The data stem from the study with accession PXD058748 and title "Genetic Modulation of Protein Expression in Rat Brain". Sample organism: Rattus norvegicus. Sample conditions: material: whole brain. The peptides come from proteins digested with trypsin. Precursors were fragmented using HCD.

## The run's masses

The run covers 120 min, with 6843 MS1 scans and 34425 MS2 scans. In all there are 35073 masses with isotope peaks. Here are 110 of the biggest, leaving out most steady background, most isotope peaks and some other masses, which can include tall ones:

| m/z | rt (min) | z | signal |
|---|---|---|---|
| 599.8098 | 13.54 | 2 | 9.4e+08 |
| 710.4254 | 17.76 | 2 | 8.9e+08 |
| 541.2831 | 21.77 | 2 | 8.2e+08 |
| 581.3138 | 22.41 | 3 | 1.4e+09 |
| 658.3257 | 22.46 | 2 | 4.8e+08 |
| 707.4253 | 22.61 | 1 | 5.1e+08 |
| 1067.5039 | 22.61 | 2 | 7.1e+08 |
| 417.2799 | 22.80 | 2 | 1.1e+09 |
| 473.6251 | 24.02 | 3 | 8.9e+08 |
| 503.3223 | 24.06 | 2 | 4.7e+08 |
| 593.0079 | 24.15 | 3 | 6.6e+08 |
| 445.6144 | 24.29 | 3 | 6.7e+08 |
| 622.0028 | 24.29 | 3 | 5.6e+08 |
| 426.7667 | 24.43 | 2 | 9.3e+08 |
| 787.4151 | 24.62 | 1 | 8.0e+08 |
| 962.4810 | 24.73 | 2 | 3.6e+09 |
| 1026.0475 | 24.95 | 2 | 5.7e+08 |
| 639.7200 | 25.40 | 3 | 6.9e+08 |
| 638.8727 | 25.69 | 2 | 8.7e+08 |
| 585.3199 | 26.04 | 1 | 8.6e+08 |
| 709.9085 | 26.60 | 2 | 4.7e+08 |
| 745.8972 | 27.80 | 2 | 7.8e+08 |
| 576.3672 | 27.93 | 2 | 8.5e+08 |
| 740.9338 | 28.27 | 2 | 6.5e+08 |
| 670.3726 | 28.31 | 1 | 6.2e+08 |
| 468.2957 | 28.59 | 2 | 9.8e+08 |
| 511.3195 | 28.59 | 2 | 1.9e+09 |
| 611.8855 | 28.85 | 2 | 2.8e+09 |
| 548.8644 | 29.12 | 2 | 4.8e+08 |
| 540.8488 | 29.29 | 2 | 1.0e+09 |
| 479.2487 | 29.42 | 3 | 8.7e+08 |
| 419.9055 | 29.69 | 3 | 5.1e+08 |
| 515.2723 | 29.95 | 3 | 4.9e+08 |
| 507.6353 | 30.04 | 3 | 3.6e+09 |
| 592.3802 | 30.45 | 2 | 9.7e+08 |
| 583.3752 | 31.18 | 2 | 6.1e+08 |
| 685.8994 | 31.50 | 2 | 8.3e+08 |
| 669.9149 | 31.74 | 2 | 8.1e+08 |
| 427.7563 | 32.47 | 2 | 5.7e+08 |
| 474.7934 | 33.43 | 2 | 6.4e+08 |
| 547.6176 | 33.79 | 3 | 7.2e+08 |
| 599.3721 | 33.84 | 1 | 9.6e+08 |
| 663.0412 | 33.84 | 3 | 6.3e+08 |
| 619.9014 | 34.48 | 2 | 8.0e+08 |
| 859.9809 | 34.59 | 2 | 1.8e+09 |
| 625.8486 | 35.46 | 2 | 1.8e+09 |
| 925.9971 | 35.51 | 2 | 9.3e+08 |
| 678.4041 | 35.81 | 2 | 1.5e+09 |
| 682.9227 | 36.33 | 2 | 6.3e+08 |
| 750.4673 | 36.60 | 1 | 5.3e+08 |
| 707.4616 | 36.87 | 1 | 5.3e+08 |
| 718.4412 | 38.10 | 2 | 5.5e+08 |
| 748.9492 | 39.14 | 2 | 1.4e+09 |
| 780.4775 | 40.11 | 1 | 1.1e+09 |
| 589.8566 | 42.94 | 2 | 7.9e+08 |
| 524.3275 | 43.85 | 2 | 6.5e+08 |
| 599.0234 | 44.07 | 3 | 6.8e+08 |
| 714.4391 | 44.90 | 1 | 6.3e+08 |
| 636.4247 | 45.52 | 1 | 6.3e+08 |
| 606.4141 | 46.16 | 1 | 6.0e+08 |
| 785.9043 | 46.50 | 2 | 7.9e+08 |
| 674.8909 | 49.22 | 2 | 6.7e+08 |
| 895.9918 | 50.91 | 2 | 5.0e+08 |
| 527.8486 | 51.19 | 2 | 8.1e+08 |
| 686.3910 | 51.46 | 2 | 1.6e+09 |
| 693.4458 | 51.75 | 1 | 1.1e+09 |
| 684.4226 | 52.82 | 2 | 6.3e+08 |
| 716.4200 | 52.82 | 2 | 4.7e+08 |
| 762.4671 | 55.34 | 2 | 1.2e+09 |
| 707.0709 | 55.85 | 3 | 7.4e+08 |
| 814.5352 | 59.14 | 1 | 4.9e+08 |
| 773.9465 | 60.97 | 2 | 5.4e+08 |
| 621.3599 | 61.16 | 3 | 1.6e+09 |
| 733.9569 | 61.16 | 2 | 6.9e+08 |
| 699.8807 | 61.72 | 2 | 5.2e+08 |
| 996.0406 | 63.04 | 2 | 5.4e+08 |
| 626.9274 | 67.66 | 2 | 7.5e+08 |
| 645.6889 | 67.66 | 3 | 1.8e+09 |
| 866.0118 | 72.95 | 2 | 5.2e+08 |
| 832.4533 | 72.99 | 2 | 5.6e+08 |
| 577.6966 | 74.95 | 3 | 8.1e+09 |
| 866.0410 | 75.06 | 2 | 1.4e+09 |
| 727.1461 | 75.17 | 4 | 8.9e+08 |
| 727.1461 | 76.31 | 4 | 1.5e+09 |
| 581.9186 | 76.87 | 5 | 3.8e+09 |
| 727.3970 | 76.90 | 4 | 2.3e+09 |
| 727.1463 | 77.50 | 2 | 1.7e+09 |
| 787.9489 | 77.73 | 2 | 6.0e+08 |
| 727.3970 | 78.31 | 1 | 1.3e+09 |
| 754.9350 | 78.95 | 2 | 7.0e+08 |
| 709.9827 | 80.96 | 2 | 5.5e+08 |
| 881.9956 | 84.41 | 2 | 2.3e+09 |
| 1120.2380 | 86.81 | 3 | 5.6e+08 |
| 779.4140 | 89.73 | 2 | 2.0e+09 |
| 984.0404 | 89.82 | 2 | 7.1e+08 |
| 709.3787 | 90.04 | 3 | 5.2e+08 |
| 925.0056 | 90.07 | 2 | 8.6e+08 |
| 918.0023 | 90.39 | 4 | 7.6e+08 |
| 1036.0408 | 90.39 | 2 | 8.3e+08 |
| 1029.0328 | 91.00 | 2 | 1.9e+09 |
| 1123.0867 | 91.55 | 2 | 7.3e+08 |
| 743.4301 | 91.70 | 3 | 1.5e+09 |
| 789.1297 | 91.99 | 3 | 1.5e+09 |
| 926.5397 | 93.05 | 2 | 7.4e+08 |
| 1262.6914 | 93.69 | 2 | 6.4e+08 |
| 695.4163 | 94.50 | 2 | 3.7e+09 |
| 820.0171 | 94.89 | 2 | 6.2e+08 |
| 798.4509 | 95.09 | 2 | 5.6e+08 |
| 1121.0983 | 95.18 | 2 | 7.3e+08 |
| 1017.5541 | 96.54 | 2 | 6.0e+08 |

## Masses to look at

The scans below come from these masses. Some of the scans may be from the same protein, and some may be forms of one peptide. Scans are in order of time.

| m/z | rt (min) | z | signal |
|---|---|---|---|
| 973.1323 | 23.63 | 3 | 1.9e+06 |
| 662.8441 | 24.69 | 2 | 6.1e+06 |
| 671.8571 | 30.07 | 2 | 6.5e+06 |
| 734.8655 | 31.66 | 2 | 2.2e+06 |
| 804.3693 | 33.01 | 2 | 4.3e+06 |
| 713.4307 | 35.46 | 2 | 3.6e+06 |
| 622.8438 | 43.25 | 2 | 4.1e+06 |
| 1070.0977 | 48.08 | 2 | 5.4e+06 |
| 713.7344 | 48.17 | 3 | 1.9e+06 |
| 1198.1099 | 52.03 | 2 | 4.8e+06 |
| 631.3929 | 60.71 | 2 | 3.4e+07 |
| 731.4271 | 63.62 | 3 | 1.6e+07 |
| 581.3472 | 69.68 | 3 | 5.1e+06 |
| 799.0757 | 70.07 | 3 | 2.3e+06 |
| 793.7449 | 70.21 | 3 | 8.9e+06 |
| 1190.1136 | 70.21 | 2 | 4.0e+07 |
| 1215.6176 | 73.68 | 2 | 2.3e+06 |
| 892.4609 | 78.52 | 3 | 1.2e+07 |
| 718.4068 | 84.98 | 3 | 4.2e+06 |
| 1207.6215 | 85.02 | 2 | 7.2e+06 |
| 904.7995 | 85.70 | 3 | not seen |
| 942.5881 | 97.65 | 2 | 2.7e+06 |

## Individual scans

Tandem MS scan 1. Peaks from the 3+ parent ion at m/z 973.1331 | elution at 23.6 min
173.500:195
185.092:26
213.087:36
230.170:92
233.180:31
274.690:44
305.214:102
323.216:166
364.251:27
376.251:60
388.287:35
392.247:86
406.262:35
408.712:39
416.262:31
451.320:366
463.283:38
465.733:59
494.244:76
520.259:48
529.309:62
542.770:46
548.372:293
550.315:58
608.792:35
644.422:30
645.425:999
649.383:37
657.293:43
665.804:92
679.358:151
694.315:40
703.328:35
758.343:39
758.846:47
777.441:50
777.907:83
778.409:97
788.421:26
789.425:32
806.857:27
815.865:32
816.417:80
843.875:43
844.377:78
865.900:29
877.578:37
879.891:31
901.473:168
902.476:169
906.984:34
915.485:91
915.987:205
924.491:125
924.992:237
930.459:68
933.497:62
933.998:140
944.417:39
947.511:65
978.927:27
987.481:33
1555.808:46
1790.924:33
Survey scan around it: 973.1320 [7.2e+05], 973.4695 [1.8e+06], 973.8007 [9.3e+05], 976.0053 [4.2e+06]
Assigned peaks: 185.092 = internal SP, 213.087 = internal PD, 274.690 = y2++, 305.214 = whole tag, 323.216 = y3++, 376.251 = b1, 408.712 = b5++, 451.320 = y1, 463.283 = b2, 465.733 = b6++, 494.244 = b7++, 542.770 = b8++, 548.372 = y2, 550.315 = b3, 645.425 = y3, 657.293 = b10-NH3++, 665.804 = b10++, 679.358 = b4, 694.315 = b11++, 758.343 = b12++, 758.846 = b12++ isotope, 788.421 = a5, 806.857 = b13-NH3++, 816.417 = b5, 843.875 = b14++, 844.377 = b14++ isotope, 930.459 = b6, 978.927 = b17-NH3++, 987.481 = b7
Candidate: [TMTpro]-ASSEHNGPMDGQNGAESSPDPPK[TMTpro]
Confidence in the match: 99%
Source protein: Heat shock 70 kDa protein 4L (Hspa4l, F7F2F3)

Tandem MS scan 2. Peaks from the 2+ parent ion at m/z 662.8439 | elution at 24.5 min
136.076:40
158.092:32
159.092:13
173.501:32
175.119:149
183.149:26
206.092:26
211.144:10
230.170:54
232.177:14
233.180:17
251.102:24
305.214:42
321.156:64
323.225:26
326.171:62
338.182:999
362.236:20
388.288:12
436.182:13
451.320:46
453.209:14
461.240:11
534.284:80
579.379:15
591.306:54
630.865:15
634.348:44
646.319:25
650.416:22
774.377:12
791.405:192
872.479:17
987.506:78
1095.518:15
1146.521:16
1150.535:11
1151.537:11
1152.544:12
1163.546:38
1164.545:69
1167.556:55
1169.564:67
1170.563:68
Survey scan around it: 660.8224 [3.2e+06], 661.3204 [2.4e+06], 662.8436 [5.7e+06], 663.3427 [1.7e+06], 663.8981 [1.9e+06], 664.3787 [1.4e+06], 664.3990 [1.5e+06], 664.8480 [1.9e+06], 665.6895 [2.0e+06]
Assigned peaks: 136.076 = imm(Y), 158.092 = y1-NH3, 175.119 = y1, 183.149 = internal PI-CO, 211.144 = internal PI, 305.214 = whole tag, 321.156 = y2-NH3, 326.171 = internal PID, 338.182 = y2, 362.236 = b1, 436.182 = y3-NH3, 453.209 = y3, 534.284 = b3, 591.306 = b4, 646.319 = y5-NH3, 774.377 = y7-NH3, 791.405 = y7, 872.479 = b7, 987.506 = b8
Candidate: [TMTpro]-GGDGAPIDYR
Confidence in the match: 99%
Source protein: RNA binding motif protein 6 (Rbm6, A0A8I6A326)

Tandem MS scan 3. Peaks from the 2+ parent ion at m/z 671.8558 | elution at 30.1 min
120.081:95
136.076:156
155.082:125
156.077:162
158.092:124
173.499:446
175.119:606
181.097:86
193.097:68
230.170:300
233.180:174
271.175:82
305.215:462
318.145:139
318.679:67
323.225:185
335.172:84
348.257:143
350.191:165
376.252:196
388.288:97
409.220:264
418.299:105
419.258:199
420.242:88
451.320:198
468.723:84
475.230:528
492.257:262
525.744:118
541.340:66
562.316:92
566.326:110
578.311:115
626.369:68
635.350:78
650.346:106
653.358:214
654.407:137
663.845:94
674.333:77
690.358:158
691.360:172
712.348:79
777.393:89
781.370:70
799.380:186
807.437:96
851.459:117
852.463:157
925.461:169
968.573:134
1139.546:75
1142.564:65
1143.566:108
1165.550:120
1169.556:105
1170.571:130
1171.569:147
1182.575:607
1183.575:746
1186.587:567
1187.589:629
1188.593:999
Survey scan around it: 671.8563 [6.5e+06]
Assigned peaks: 120.081 = imm(F), 136.076 = imm(Y), 158.092 = y1-NH3, 175.119 = y1, 305.215 = whole tag, 318.145 = internal PGY, 419.258 = b1, 475.230 = y4-NH3, 492.257 = y4, 566.326 = b2, 635.350 = b3-H2O, 653.358 = b3, 690.358 = y6, 777.393 = y7, 851.459 = b5
Candidate: [TMTpro]-NFSPTPGYR
Confidence in the match: 75%
Source protein: LIM domain 7 (Lmo7, A0ABK0LP56), if the peptide is right

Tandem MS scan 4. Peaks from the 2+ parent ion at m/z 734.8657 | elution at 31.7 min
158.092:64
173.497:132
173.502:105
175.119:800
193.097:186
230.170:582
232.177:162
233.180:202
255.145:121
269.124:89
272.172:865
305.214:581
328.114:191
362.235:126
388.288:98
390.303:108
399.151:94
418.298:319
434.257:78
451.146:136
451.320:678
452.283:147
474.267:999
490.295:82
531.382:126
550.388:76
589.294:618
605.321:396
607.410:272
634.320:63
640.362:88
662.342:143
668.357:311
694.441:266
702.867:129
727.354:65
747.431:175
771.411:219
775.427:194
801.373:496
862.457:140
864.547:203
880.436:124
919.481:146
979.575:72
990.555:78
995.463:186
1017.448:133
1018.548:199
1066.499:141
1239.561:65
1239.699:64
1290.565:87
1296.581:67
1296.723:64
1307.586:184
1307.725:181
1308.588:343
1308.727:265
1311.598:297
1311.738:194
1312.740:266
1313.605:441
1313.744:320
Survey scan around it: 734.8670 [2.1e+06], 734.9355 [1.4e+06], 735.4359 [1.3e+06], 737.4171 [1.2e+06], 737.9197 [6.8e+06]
Assigned peaks: 158.092 = y1-NH3, 175.119 = y1, 305.214 = whole tag, 328.114 = internal PDD, 399.151 = internal PDDA, 452.283 = b1, 474.267 = y4, 589.294 = y5, 640.362 = a3, 668.357 = b3, 801.373 = y7, 880.436 = b5, 995.463 = b6, 1017.448 = y9, 1066.499 = b7
Candidate: [TMTpro]-FSEPDDAVER
Confidence in the match: 99%
Source protein: LIM domain 7 (Lmo7, A0ABK0LP56)

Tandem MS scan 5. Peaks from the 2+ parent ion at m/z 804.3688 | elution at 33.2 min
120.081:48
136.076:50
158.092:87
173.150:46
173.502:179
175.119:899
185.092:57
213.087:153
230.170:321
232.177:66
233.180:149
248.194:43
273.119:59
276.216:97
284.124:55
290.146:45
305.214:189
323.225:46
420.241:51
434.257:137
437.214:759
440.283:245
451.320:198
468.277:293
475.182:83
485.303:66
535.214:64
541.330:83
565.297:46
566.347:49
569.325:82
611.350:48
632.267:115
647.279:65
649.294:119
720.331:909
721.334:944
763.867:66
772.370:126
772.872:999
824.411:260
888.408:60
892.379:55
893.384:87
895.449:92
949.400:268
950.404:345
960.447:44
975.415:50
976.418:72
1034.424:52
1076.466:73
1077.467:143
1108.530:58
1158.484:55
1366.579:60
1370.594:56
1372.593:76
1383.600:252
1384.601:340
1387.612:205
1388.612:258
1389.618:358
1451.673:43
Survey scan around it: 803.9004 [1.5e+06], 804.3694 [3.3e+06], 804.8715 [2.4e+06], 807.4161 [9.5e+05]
Assigned peaks: 120.081 = imm(F), 136.076 = imm(Y), 158.092 = y1-NH3, 175.119 = y1, 273.119 = y2-NH3, 284.124 = internal DAP, 290.146 = y2, 305.214 = whole tag, 437.214 = y3, 440.283 = a1, 468.277 = b1, 475.182 = internal PDFD, 535.214 = y4-NH3, 541.330 = a2, 569.325 = b2, 632.267 = y5-NH3, 649.294 = y5, 720.331 = y6, 772.370 = p-CH4SO++, 824.411 = b5-CH4SO, 888.408 = b5, 892.379 = y8, 895.449 = b6-CH4SO, 975.415 = y9-CH4SO, 1076.466 = y10-CH4SO
Candidate: [TMTpro]-YTM[Oxidation]GDAPDFDR
Confidence in the match: 99%
Source protein: Glutathione S-transferase Mu 7 (Gstm7, P08009)

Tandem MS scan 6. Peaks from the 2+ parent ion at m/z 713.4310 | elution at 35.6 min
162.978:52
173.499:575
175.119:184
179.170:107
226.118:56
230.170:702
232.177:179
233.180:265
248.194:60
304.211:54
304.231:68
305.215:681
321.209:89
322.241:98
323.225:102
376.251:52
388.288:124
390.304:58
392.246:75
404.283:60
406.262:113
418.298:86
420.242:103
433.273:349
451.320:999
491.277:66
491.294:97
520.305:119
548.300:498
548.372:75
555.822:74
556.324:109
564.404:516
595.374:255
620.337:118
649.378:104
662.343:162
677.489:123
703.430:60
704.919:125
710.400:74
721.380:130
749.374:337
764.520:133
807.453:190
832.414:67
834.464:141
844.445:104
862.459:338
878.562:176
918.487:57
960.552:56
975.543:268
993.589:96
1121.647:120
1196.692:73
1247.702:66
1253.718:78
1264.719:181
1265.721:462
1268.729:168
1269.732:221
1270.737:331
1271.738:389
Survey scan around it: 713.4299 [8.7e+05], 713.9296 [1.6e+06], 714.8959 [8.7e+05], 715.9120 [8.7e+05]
Assigned peaks: 305.215 = whole tag, 433.273 = b1, 451.320 = y1, 520.305 = a2, 548.300 = b2, 564.404 = y2, 662.343 = b3, 677.489 = y3, 704.919 = p-NH3++, 721.380 = a4, 749.374 = b4, 764.520 = y4, 834.464 = a5, 844.445 = b5-H2O, 862.459 = b5, 878.562 = y5, 975.543 = b6, 993.589 = y6
Candidate: [TMTpro]-QDNSILK[TMTpro]
Confidence in the match: 99%
Source protein: Estrogen-induced osteoclastogenesis regulator 1 (Eeig1, M0RAC2)

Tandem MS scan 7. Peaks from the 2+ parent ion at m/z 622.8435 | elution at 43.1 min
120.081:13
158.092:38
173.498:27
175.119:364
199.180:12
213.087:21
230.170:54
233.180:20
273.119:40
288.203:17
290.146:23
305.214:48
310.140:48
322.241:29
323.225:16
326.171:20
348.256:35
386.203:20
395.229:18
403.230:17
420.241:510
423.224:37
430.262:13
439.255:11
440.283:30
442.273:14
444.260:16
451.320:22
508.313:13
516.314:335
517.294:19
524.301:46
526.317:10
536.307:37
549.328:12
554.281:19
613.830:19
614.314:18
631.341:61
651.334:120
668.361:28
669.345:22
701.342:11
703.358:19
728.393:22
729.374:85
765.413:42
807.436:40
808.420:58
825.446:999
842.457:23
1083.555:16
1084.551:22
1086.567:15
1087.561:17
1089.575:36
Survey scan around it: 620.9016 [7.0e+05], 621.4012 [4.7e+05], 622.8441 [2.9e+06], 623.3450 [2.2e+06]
Assigned peaks: 158.092 = y1-NH3, 175.119 = y1, 213.087 = internal PD, 273.119 = y2-NH3, 290.146 = y2, 305.214 = whole tag, 310.140 = internal PPD, 326.171 = internal PDL, 386.203 = y3-NH3, 403.230 = y3, 420.241 = b1, 423.224 = internal PPDL, 439.255 = internal PDLL, 516.314 = y4, 517.294 = b2, 536.307 = internal PPDLL, 554.281 = internal PDLLD, 614.314 = y5-NH3, 631.341 = y5, 651.334 = internal PPDLLD, 728.393 = y6, 729.374 = b4, 807.436 = y7-H2O, 808.420 = y7-NH3, 825.446 = y7, 842.457 = b5
Candidate: [TMTpro]-DPPDLLDR
Confidence in the match: 99%
Source protein: Spermatid perinuclear RNA-binding protein (Strbp, A0ABK0M762)

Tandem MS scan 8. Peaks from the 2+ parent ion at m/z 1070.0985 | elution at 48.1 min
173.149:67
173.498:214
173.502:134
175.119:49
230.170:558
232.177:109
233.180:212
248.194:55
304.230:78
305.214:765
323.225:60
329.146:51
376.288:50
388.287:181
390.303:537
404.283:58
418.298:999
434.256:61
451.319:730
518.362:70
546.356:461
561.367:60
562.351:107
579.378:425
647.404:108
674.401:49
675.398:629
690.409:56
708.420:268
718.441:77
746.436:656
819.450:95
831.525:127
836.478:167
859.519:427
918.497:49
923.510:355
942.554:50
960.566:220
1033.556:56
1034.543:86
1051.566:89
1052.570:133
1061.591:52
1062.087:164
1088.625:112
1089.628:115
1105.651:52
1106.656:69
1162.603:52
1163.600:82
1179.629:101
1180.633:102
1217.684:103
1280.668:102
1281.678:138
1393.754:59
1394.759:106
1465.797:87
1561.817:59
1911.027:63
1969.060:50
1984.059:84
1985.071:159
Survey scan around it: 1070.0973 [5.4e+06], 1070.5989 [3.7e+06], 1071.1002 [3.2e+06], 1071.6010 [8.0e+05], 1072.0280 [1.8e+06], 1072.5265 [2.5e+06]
Assigned peaks: 305.214 = whole tag, 329.146 = internal QEA, 390.303 = a1, 418.298 = b1, 451.319 = y1, 518.362 = a2, 546.356 = b2, 561.367 = y2-H2O, 562.351 = y2-NH3, 579.378 = y2, 647.404 = a3, 675.398 = b3, 690.409 = y3-H2O, 708.420 = y3, 718.441 = a4, 746.436 = b4, 819.450 = y4-NH3, 831.525 = a5, 836.478 = y4, 859.519 = b5, 923.510 = y5, 942.554 = b6-H2O, 960.566 = b6, 1033.556 = y6-H2O, 1034.543 = y6-NH3, 1051.566 = y6, 1061.591 = p-NH3++, 1088.625 = b7, 1089.628 = b7 isotope, 1162.603 = y7-NH3, 1179.629 = y7, 1180.633 = y7 isotope, 1280.668 = y8, 1281.678 = y8 isotope, 1393.754 = y9
Candidate: [TMTpro]-IQEALTQQSQEQK[TMTpro]
Confidence in the match: 99%
Source protein: Coiled-coil domain-containing protein 91 (Ccdc91, Q6AY97)

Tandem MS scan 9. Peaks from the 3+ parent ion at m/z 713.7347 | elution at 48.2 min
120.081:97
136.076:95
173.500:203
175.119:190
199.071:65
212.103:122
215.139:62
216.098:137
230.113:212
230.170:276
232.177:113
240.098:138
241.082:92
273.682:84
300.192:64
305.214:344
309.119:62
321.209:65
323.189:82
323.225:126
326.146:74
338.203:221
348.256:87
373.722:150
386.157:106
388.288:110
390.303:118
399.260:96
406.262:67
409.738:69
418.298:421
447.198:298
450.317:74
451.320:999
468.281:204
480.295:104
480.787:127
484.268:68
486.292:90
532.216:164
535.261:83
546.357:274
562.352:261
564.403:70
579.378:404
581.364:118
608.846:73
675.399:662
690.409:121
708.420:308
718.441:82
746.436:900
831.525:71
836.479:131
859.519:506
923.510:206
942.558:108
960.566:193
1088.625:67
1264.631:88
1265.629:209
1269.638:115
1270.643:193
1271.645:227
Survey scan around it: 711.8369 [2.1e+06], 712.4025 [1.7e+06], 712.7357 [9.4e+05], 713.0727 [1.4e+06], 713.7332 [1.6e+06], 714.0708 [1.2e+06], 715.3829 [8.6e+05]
Same neutral mass as scan 8, in a different charge state and at about the same time. Shared peaks include that scan's b5, b6, b7, y1, y2, y3, y4 and y5.
Assigned peaks: 212.103 = internal TQ-H2O, 215.139 = internal LT, 216.098 = internal QS, 230.113 = internal TQ, 305.214 = whole tag, 390.303 = a1, 409.738 = y4-H2O++, 418.298 = b1, 451.320 = y1, 546.357 = b2, 562.352 = y2-NH3, 579.378 = y2, 675.399 = b3, 690.409 = y3-H2O, 708.420 = y3, 718.441 = a4, 746.436 = b4, 831.525 = a5, 836.479 = y4, 859.519 = b5, 923.510 = y5, 942.558 = b6-H2O, 960.566 = b6, 1088.625 = b7
Candidate: [TMTpro]-IQEALTQQSQEQK[TMTpro]
Confidence in the match: 99%
Source protein: Coiled-coil domain-containing protein 91 (Ccdc91, Q6AY97)

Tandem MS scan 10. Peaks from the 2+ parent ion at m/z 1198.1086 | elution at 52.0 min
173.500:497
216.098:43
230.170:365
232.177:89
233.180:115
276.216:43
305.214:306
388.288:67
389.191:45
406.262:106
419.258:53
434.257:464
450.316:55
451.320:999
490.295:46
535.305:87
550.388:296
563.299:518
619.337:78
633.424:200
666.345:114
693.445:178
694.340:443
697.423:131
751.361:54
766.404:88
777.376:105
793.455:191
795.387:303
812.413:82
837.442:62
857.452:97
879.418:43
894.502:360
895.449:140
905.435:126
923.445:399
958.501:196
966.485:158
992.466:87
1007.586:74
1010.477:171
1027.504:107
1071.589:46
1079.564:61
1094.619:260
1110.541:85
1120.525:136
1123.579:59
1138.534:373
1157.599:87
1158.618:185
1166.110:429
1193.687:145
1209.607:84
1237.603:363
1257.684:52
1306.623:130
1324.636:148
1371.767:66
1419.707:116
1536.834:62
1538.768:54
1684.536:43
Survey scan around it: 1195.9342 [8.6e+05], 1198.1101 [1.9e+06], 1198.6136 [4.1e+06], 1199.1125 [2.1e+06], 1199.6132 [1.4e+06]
Assigned peaks: 216.098 = internal QS, 305.214 = whole tag, 406.262 = a1, 434.257 = b1, 451.320 = y1, 535.305 = a2, 550.388 = y2, 563.299 = b2, 633.424 = y3-CH4SO, 666.345 = a3, 694.340 = b3, 697.423 = y3, 777.376 = b4-H2O, 793.455 = y4-CH4SO, 795.387 = b4, 857.452 = y4, 894.502 = y5-CH4SO, 895.449 = a5, 905.435 = b5-H2O, 923.445 = b5, 958.501 = y5, 992.466 = b6-H2O, 1007.586 = y6-CH4SO, 1010.477 = b6, 1071.589 = y6, 1094.619 = y7-CH4SO, 1110.541 = a7, 1120.525 = b7-H2O, 1138.534 = b7, 1158.618 = y7, 1166.110 = p-CH4SO++, 1193.687 = y8-CH4SO, 1209.607 = a8, 1237.603 = b8, 1257.684 = y8, 1306.623 = b9-H2O, 1324.636 = b9, 1419.707 = b10-H2O, 1536.834 = y11-CH4SO, 1538.768 = b11
Candidate: [TMTpro]-EEMTQSQVSITC[Carbamidomethyl]M[Oxidation]VK[TMTpro]
Confidence in the match: 99%
Source protein: Ig gamma-2A chain C region (Igg-2a, P20760)

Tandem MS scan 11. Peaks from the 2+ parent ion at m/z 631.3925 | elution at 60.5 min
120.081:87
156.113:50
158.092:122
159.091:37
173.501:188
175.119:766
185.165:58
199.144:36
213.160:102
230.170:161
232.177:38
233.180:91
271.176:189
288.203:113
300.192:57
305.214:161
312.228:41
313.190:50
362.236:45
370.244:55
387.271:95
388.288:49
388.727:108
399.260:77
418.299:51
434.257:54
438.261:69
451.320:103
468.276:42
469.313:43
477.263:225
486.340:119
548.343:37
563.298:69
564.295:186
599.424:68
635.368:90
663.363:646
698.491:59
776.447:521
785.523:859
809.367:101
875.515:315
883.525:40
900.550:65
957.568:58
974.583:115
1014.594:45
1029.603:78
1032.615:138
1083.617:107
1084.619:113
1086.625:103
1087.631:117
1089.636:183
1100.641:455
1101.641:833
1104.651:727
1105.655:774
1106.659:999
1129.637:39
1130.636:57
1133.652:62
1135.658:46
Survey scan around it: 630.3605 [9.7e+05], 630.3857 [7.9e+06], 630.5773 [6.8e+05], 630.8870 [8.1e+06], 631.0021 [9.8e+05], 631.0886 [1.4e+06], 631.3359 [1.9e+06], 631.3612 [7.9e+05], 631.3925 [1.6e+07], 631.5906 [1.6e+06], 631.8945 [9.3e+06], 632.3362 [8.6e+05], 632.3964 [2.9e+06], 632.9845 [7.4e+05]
Assigned peaks: 158.092 = y1-NH3, 175.119 = y1, 185.165 = internal VI-CO, 199.144 = internal VV, 213.160 = internal VI, 271.176 = y2-NH3, 288.203 = y2, 300.192 = internal SVI, 305.214 = whole tag, 312.228 = internal VIV, 362.236 = b1, 370.244 = y3-NH3, 387.271 = y3, 399.260 = internal SVIV, 469.313 = y4-NH3, 477.263 = b2, 486.340 = y4, 564.295 = b3, 599.424 = y5, 635.368 = a4, 663.363 = b4, 698.491 = y6, 776.447 = b5, 785.523 = y7, 875.515 = b6, 883.525 = y8-NH3, 900.550 = y8, 974.583 = b7
Candidate: [TMTpro]-GDSVIVVLR
Confidence in the match: 99%
Source protein: snRNP core protein D2 (Snrpd2, A0ABK0LAP5)

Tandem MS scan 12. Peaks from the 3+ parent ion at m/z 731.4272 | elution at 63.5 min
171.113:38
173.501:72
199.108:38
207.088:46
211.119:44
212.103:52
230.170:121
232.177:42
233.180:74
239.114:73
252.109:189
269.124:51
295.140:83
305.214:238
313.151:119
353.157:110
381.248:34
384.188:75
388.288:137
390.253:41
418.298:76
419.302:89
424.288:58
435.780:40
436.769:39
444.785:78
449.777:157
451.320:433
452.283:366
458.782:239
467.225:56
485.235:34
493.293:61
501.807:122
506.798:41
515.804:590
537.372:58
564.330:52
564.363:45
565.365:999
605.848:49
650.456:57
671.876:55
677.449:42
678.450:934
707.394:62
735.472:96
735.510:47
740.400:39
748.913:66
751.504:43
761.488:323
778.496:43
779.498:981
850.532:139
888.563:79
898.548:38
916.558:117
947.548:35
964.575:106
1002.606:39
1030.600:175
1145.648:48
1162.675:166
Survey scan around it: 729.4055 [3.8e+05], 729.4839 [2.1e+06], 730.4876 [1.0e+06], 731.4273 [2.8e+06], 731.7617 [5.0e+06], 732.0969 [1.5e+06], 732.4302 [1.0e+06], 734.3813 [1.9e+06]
Assigned peaks: 171.113 = internal PT-CO, 199.108 = internal PT, 211.119 = internal TH-CO, 212.103 = internal NP, 239.114 = internal TH, 252.109 = internal HN, 295.140 = internal NPT-H2O, 305.214 = whole tag, 313.151 = internal NPT, 353.157 = internal THN, 381.248 = y4-H2O++, 384.188 = internal PTNA, 390.253 = y4++, 424.288 = a1, 449.777 = b5-H2O++, 451.320 = y1, 452.283 = b1, 458.782 = b5++, 485.235 = internal PTNAT, 506.798 = b6-H2O++, 515.804 = b6++, 537.372 = a2, 564.330 = b7++, 565.365 = b2, 605.848 = b8-H2O++, 650.456 = a3, 671.876 = b9++, 678.450 = b3, 707.394 = b10++, 748.913 = b11-H2O++, 751.504 = a4, 761.488 = b4-H2O, 779.498 = b4, 850.532 = y5, 888.563 = a5, 898.548 = b5-H2O, 916.558 = b5, 947.548 = y6-NH3, 964.575 = y6, 1002.606 = a6, 1030.600 = b6, 1145.648 = y8-NH3, 1162.675 = y8
Candidate: [TMTpro]-FLITHNPTNATLNK[TMTpro]
Confidence in the match: 99%
Source protein: Protein tyrosine phosphatase type IVA 1 (Ptp4a1, Q78EG7) (or a close relative)

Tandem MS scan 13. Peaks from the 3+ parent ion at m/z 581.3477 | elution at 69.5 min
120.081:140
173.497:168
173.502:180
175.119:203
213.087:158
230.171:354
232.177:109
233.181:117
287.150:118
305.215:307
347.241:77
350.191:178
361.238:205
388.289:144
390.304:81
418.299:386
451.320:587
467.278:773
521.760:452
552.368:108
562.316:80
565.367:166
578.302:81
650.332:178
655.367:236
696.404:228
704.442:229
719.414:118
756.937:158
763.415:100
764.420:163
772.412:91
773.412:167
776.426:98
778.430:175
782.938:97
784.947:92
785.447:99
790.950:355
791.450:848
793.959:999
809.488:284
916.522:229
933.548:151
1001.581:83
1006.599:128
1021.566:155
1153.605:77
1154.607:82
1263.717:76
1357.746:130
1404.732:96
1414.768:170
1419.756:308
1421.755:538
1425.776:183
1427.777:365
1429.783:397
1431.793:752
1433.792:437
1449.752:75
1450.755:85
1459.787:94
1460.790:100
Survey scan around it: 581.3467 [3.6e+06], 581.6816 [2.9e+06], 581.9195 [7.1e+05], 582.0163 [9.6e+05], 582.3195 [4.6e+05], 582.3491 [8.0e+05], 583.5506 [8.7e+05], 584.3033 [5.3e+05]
Assigned peaks: 120.081 = imm(F), 305.215 = whole tag, 361.238 = b3++, 390.304 = a1, 418.299 = b1, 451.320 = y1, 467.278 = b5++, 565.367 = b2, 696.404 = y3, 704.442 = b3-NH3, 809.488 = y4, 916.522 = b5-NH3, 933.548 = b5, 1021.566 = y6
Candidate: [TMTpro]-LFRPDLNMK[TMTpro]
Confidence in the match: 99%
Source protein: Branched-chain-amino-acid aminotransferase, cytosolic (Bcat1, P54690)

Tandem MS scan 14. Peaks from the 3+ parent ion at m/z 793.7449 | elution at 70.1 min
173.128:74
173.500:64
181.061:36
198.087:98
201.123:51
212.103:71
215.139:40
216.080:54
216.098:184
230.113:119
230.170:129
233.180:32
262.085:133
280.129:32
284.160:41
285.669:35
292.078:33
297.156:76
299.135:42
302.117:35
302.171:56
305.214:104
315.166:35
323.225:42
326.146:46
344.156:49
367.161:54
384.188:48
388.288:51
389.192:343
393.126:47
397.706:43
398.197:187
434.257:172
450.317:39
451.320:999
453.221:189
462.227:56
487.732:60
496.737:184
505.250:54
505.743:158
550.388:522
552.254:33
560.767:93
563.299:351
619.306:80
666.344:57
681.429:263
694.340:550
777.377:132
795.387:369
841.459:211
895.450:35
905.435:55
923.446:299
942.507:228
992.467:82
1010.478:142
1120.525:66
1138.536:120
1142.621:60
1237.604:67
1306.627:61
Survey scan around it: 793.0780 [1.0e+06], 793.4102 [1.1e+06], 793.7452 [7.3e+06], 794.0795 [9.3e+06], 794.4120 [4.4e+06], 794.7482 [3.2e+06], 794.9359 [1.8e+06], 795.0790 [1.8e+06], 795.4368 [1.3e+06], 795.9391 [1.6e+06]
Against scan 10, this peptide measures about 15.99 Da lighter. The peaks in common include scan 10's b3, b4, b5, b6, b7, b8, y1 and y2. Shifted by that mass: scan 10's y3 to 681.429, y4 to 841.459, y5 to 942.507, y7 to 1142.621.
Assigned peaks: 173.128 = internal SI-CO, 198.087 = internal QS-H2O, 201.123 = internal SI, 212.103 = internal TQ-H2O, 215.139 = internal IT, 216.098 = internal QS, 230.113 = internal TQ, 262.085 = internal TC[Carbamidomethyl], 284.160 = internal SIT-H2O, 292.078 = internal C[Carbamidomethyl]M, 297.156 = internal SQV-H2O, 302.171 = internal SIT, 305.214 = whole tag, 315.166 = internal SQV, 326.146 = internal QSQ-H2O, 344.156 = internal QSQ, 393.126 = internal TC[Carbamidomethyl]M, 434.257 = b1, 451.320 = y1, 550.388 = y2, 563.299 = b2, 666.344 = a3, 681.429 = y3, 694.340 = b3, 777.377 = b4-H2O, 795.387 = b4, 841.459 = y4, 895.450 = a5, 905.435 = b5-H2O, 923.446 = b5, 942.507 = y5, 992.467 = b6-H2O, 1010.478 = b6, 1120.525 = b7-H2O, 1138.536 = b7, 1142.621 = y7, 1237.604 = b8, 1306.627 = b9-H2O
Candidate: [TMTpro]-EEMTQSQVSITC[Carbamidomethyl]MVK[TMTpro]
Confidence in the match: 99%
Source protein: Ig gamma-2A chain C region (Igg-2a, P20760)

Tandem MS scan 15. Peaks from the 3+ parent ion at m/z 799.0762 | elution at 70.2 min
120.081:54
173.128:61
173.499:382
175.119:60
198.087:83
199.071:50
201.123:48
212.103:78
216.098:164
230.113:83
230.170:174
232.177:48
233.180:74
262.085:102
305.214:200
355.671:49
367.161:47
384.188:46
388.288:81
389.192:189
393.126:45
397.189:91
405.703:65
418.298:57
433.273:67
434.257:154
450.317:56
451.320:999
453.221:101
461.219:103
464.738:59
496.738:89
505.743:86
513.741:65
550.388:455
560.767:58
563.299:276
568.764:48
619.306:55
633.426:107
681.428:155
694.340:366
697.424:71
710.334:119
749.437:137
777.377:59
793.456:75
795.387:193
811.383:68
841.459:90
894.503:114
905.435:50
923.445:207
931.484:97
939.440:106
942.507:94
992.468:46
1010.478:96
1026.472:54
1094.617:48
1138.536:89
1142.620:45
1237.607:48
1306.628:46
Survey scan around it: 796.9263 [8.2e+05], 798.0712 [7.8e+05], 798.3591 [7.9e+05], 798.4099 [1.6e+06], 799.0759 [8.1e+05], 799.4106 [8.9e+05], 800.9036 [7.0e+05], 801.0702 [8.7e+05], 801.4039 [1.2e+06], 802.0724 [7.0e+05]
The same neutral mass as scan 10, at another charge, but 18 min later. Recurring here: that scan's b4, b5, b6, b7, b8, y1, y2 and y3.
Assigned peaks: 173.128 = internal SI-CO, 198.087 = internal QS-H2O, 201.123 = internal SI, 212.103 = internal TQ-H2O, 216.098 = internal QS, 230.113 = internal TQ, 262.085 = internal TC[Carbamidomethyl], 305.214 = whole tag, 434.257 = b1, 451.320 = y1, 550.388 = y2, 563.299 = b2, 633.426 = y3-CH4SO, 694.340 = b3, 697.424 = y3, 777.377 = b4-H2O, 793.456 = y4-CH4SO, 795.387 = b4, 894.503 = y5-CH4SO, 905.435 = b5-H2O, 923.445 = b5, 992.468 = b6-H2O, 1010.478 = b6, 1094.617 = y7-CH4SO, 1138.536 = b7, 1237.607 = b8, 1306.628 = b9-H2O
Candidate: [TMTpro]-EEMTQSQVSITC[Carbamidomethyl]M[Oxidation]VK[TMTpro]
Confidence in the match: 99%
Source protein: Ig gamma-2A chain C region (Igg-2a, P20760)

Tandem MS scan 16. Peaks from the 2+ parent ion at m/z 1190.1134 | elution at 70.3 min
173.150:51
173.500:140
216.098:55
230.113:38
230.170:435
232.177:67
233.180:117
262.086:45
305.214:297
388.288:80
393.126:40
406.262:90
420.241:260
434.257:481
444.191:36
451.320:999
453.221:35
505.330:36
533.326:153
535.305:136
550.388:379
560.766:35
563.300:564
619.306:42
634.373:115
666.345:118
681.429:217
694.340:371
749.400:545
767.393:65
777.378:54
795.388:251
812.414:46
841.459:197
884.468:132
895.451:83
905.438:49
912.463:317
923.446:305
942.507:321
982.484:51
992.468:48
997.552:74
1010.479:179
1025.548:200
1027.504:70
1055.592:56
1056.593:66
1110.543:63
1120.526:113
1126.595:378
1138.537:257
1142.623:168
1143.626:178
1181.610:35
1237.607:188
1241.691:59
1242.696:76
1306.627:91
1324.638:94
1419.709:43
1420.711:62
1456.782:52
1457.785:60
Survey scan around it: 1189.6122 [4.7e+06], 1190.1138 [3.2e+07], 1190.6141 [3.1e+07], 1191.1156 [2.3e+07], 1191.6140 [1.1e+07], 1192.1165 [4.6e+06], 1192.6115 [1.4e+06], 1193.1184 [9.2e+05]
Same neutral mass as scan 14, in a different charge state and at about the same time. Recurring here: that scan's b7, b8, y1, y2, y3, y4, y5 and y7.
Assigned peaks: 216.098 = internal QS, 230.113 = internal TQ, 262.086 = internal TC[Carbamidomethyl], 305.214 = whole tag, 393.126 = internal TC[Carbamidomethyl]M, 406.262 = a1, 434.257 = b1, 451.320 = y1, 535.305 = a2, 550.388 = y2, 563.300 = b2, 666.345 = a3, 681.429 = y3, 694.340 = b3, 767.393 = a4, 777.378 = b4-H2O, 795.388 = b4, 841.459 = y4, 895.451 = a5, 905.438 = b5-H2O, 923.446 = b5, 942.507 = y5, 982.484 = a6, 992.468 = b6-H2O, 1010.479 = b6, 1055.592 = y6, 1056.593 = y6 isotope, 1110.543 = a7, 1120.526 = b7-H2O, 1138.537 = b7, 1142.623 = y7, 1143.626 = y7 isotope, 1181.610 = p-NH3++, 1237.607 = b8, 1241.691 = y8, 1242.696 = y8 isotope, 1306.627 = b9-H2O, 1324.638 = b9, 1419.709 = b10-H2O, 1420.711 = b10-H2O isotope, 1456.782 = y10, 1457.785 = y10 isotope
Candidate: [TMTpro]-EEMTQSQVSITC[Carbamidomethyl]MVK[TMTpro]
Confidence in the match: 99%
Source protein: Ig gamma-2A chain C region (Igg-2a, P20760)

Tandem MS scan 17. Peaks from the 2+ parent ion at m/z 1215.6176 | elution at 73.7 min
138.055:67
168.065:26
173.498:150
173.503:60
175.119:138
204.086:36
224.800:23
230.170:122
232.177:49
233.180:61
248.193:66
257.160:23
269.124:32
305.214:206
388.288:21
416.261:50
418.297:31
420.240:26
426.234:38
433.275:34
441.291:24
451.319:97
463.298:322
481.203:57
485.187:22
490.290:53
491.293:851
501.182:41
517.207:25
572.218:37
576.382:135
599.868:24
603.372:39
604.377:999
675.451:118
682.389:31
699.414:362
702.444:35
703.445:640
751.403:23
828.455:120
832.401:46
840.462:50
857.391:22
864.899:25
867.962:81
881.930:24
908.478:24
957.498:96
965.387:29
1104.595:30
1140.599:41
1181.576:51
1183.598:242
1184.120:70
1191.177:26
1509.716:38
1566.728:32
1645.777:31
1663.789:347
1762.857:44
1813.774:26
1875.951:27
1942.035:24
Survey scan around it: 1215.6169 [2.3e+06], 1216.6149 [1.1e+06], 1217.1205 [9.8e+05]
Assigned peaks: 175.119 = y1, 257.160 = y2-NH3, 269.124 = internal PGGG, 305.214 = whole tag, 416.261 = y4, 426.234 = internal PSVAA, 463.298 = a1, 485.187 = internal EPEE, 491.293 = b1, 576.382 = a2, 604.377 = b2, 675.451 = a3, 682.389 = y7-NH3, 699.414 = y7, 703.445 = b3, 828.455 = y8, 957.498 = y9, 1183.598 = y11, 1509.716 = y15-CH4SO, 1566.728 = y16-CH4SO, 1663.789 = y17-CH4SO, 1762.857 = y18-CH4SO, 1875.951 = y19-CH4SO
Candidate: [TMTpro]-WIVPGGGM[Oxidation]EPEEEPSVAAVR
Confidence in the match: 90%
Source protein: Diphosphoinositol polyphosphate phosphohydrolase 1 (Nudt3, Q566C7)

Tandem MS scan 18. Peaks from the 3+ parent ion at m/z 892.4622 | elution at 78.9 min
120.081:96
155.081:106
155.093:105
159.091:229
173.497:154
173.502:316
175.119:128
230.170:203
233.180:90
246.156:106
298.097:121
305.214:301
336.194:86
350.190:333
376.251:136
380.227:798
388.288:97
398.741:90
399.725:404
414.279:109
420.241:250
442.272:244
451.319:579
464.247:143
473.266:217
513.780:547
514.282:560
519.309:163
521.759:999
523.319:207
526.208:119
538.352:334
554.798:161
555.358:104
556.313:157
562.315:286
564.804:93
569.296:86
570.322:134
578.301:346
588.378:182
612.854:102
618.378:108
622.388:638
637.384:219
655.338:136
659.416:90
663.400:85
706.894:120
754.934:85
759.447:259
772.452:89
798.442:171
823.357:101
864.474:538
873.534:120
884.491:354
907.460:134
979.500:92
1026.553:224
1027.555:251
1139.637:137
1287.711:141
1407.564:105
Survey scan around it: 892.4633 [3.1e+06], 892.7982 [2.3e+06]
Assigned peaks: 120.081 = imm(F), 305.214 = whole tag, 399.725 = b4++, 414.279 = a1, 442.272 = b1, 451.319 = y1, 513.780 = b6++, 514.282 = b6++ isotope, 526.208 = internal HC[Carbamidomethyl]ID, 538.352 = y2, 555.358 = b2, 570.322 = b7++, 798.442 = b4, 864.474 = y5, 979.500 = y6, 1026.553 = b6, 1027.555 = b6 isotope, 1139.637 = b7
Candidate: [TMTpro]-HLNEIDLFHC[Carbamidomethyl]IDPNDSK[TMTpro]
Confidence in the match: 99%
Source protein: Prostaglandin E synthase 3 (Ptges3, P83868)

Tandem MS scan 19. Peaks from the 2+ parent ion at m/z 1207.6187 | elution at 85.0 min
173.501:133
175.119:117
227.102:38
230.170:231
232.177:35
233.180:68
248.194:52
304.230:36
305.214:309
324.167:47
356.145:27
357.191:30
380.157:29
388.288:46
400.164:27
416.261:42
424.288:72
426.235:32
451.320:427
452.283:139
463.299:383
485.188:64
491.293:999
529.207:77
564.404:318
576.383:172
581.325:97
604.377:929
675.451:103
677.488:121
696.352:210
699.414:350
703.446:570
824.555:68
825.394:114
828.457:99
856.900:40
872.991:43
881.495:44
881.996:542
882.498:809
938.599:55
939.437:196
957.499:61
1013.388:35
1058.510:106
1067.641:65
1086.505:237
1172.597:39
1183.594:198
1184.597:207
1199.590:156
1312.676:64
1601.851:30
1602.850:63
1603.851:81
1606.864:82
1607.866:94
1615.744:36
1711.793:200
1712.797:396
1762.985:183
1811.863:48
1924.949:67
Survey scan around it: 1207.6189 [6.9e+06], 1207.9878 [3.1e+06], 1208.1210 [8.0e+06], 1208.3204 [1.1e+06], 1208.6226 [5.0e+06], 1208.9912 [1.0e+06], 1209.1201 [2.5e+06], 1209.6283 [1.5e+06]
Relative to scan 17, the neutral mass is about 16.00 Da lighter. Shared peaks include scan 17's b2, b3, y1, y4, y7, y8, y9 and y11.
Assigned peaks: 175.119 = y1, 305.214 = whole tag, 356.145 = internal EPE, 400.164 = internal PGGGM, 416.261 = y4, 426.235 = internal PSVAA, 463.299 = a1, 485.188 = internal EPEE, 491.293 = b1, 529.207 = internal PGGGME, 576.383 = a2, 604.377 = b2, 675.451 = a3, 699.414 = y7, 703.446 = b3, 828.457 = y8, 957.499 = y9, 1183.594 = y11, 1184.597 = y11 isotope, 1711.793 = y17, 1712.797 = y17 isotope
Candidate: [TMTpro]-WIVPGGGMEPEEEPSVAAVR
Confidence in the match: 90%
Source protein: Diphosphoinositol polyphosphate phosphohydrolase 1 (Nudt3, Q566C7)

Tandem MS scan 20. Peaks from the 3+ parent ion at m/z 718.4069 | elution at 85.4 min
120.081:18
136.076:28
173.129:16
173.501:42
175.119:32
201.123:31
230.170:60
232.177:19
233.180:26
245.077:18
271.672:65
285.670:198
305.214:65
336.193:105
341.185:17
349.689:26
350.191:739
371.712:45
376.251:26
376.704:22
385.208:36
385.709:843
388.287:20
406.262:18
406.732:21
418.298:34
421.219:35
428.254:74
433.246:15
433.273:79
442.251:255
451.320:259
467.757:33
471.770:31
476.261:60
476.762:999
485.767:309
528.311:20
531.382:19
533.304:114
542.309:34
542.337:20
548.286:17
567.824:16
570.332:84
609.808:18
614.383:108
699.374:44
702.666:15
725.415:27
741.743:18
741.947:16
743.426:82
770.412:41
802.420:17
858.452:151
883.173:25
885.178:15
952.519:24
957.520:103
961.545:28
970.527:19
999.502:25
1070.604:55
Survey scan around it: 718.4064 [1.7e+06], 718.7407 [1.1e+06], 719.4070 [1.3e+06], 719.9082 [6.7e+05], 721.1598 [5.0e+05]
Assigned peaks: 136.076 = imm(Y), 173.129 = internal LS-CO, 201.123 = internal LS, 245.077 = internal DE, 285.670 = b3++, 305.214 = whole tag, 341.185 = b4-H2O++, 350.191 = b4++, 376.251 = b1, 376.704 = b5-H2O++, 385.709 = b5++, 421.219 = y4-NH3++, 433.246 = b6-H2O++, 433.273 = b2, 442.251 = b6++, 451.320 = y1, 476.762 = b7-H2O++, 485.767 = b7++, 533.304 = b8-H2O++, 542.309 = b8++, 542.337 = a3, 570.332 = b3, 614.383 = y2, 699.374 = b4, 725.415 = y3-H2O, 743.426 = y3, 770.412 = b5, 858.452 = y4, 952.519 = b7-H2O, 957.520 = y5, 970.527 = b7, 1070.604 = y6
Candidate: [TMTpro]-AGHEALSIIVDEYK[TMTpro]
Confidence in the match: 99%
Source protein: Coiled-coil domain-containing protein 91 (Ccdc91, Q6AY97)

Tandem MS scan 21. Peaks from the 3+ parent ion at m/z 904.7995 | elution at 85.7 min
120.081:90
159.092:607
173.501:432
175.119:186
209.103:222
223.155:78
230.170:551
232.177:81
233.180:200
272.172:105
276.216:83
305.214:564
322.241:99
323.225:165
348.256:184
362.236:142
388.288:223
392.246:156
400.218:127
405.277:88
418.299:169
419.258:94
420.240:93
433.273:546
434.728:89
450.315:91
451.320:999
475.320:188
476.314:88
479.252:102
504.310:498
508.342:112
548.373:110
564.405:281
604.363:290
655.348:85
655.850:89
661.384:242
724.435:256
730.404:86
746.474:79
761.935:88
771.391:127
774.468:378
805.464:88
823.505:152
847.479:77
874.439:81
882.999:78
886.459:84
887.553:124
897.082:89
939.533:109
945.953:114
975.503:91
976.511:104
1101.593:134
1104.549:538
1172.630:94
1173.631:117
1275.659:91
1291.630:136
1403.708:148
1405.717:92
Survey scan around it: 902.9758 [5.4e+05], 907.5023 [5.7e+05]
Assigned peaks: 159.092 = imm(W), 305.214 = whole tag, 405.277 = a1, 433.273 = b1, 451.320 = y1, 476.314 = a2, 504.310 = b2, 564.405 = y2, 655.348 = y8++, 655.850 = y8++ isotope, 724.435 = y3, 730.404 = b4, 823.505 = y4, 886.459 = b6-H2O, 975.503 = b7, 976.511 = b7 isotope, 1101.593 = y6, 1104.549 = b8, 1172.630 = y7, 1173.631 = y7 isotope, 1403.708 = b10
Candidate: [TMTpro]-QAPESSAEWLHAYDVC[Carbamidomethyl]LK[TMTpro]
Confidence in the match: 99%
Source protein: NBAS subunit of NRZ tethering complex (Nbas, F1M0U5)

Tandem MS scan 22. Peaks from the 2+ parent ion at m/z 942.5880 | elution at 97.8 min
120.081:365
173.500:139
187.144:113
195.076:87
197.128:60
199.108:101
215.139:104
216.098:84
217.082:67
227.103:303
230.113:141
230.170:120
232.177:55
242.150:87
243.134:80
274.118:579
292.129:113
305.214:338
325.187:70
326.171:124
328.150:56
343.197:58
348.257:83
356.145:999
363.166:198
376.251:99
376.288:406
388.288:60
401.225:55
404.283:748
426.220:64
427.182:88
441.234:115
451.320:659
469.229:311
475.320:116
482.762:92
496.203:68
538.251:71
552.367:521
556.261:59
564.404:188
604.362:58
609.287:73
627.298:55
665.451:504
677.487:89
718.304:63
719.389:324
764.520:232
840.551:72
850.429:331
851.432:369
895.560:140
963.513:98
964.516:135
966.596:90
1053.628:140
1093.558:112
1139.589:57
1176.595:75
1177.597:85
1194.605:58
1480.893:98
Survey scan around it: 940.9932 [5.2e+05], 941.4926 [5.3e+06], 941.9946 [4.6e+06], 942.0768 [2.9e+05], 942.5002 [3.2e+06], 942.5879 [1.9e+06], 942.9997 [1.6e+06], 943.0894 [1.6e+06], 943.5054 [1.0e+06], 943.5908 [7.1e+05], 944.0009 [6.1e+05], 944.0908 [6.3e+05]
Assigned peaks: 305.214 = whole tag, 376.288 = a1, 404.283 = b1, 451.320 = y1, 564.404 = y2, 677.487 = y3, 840.551 = y4, 1480.893 = y10
Candidate: [TMTpro]-VPTLLTDYILK[TMTpro]
Confidence in the match: 99%
Source protein: Fasciculation and elongation protein zeta-1 (Fez1, P97577)
Another precursor seems to contribute: [TMTpro]-AVEDMLETLQITQS/2 at m/z 941.49, with 475.320 = b2, 604.362 = b3, 719.389 = b4, 850.429 = b5, 963.513 = b6

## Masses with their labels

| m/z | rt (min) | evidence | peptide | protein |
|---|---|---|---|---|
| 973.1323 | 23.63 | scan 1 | [TMTpro]-ASSEHNGPMDGQNGAESSPDPPK[TMTpro] | Hspa4l |
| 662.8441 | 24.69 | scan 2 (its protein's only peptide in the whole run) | [TMTpro]-GGDGAPIDYR | Rbm6 (rests on one peptide) |
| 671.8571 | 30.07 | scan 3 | [TMTpro]-NFSPTPGYR (uncertain) | Lmo7, if the peptide is right |
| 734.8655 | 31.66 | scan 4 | [TMTpro]-FSEPDDAVER | Lmo7 |
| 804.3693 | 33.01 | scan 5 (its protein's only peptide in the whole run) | [TMTpro]-YTM[Oxidation]GDAPDFDR | Gstm7 (rests on one peptide) |
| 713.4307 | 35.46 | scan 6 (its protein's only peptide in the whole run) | [TMTpro]-QDNSILK[TMTpro] | Eeig1 (rests on one peptide) |
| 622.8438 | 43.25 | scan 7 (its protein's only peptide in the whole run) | [TMTpro]-DPPDLLDR | Strbp (rests on one peptide) |
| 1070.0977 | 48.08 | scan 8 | [TMTpro]-IQEALTQQSQEQK[TMTpro] | Ccdc91 |
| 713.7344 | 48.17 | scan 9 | [TMTpro]-IQEALTQQSQEQK[TMTpro] | Ccdc91 |
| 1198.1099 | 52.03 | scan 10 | [TMTpro]-EEMTQSQVSITC[Carbamidomethyl]M[Oxidation]VK[TMTpro] | Igg-2a |
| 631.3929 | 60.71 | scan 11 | [TMTpro]-GDSVIVVLR | Snrpd2 |
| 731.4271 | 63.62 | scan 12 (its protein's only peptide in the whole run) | [TMTpro]-FLITHNPTNATLNK[TMTpro] | Ptp4a1 (or a close relative) (rests on one peptide) |
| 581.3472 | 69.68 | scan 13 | [TMTpro]-LFRPDLNMK[TMTpro] | Bcat1 |
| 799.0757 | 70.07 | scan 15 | [TMTpro]-EEMTQSQVSITC[Carbamidomethyl]M[Oxidation]VK[TMTpro] | Igg-2a |
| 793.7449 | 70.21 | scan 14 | [TMTpro]-EEMTQSQVSITC[Carbamidomethyl]MVK[TMTpro] | Igg-2a |
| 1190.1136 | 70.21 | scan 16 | [TMTpro]-EEMTQSQVSITC[Carbamidomethyl]MVK[TMTpro] | Igg-2a |
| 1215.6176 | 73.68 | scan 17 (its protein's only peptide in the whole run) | [TMTpro]-WIVPGGGM[Oxidation]EPEEEPSVAAVR | Nudt3 (rests on one peptide) |
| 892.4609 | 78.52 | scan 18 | [TMTpro]-HLNEIDLFHC[Carbamidomethyl]IDPNDSK[TMTpro] | Ptges3 |
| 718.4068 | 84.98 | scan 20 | [TMTpro]-AGHEALSIIVDEYK[TMTpro] | Ccdc91 |
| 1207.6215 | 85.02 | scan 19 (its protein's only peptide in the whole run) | [TMTpro]-WIVPGGGMEPEEEPSVAAVR | Nudt3 (rests on one peptide) |
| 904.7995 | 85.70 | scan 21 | [TMTpro]-QAPESSAEWLHAYDVC[Carbamidomethyl]LK[TMTpro] | Nbas |
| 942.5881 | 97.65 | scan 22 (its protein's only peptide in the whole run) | [TMTpro]-VPTLLTDYILK[TMTpro] | Fez1 (rests on one peptide) |

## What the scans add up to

- Scans 8, 9 and 20: 2 peptides of Coiled-coil domain-containing protein 91 (Ccdc91, Q6AY97). These scans cover residues 206-219 and 274-286 of its 442 residues.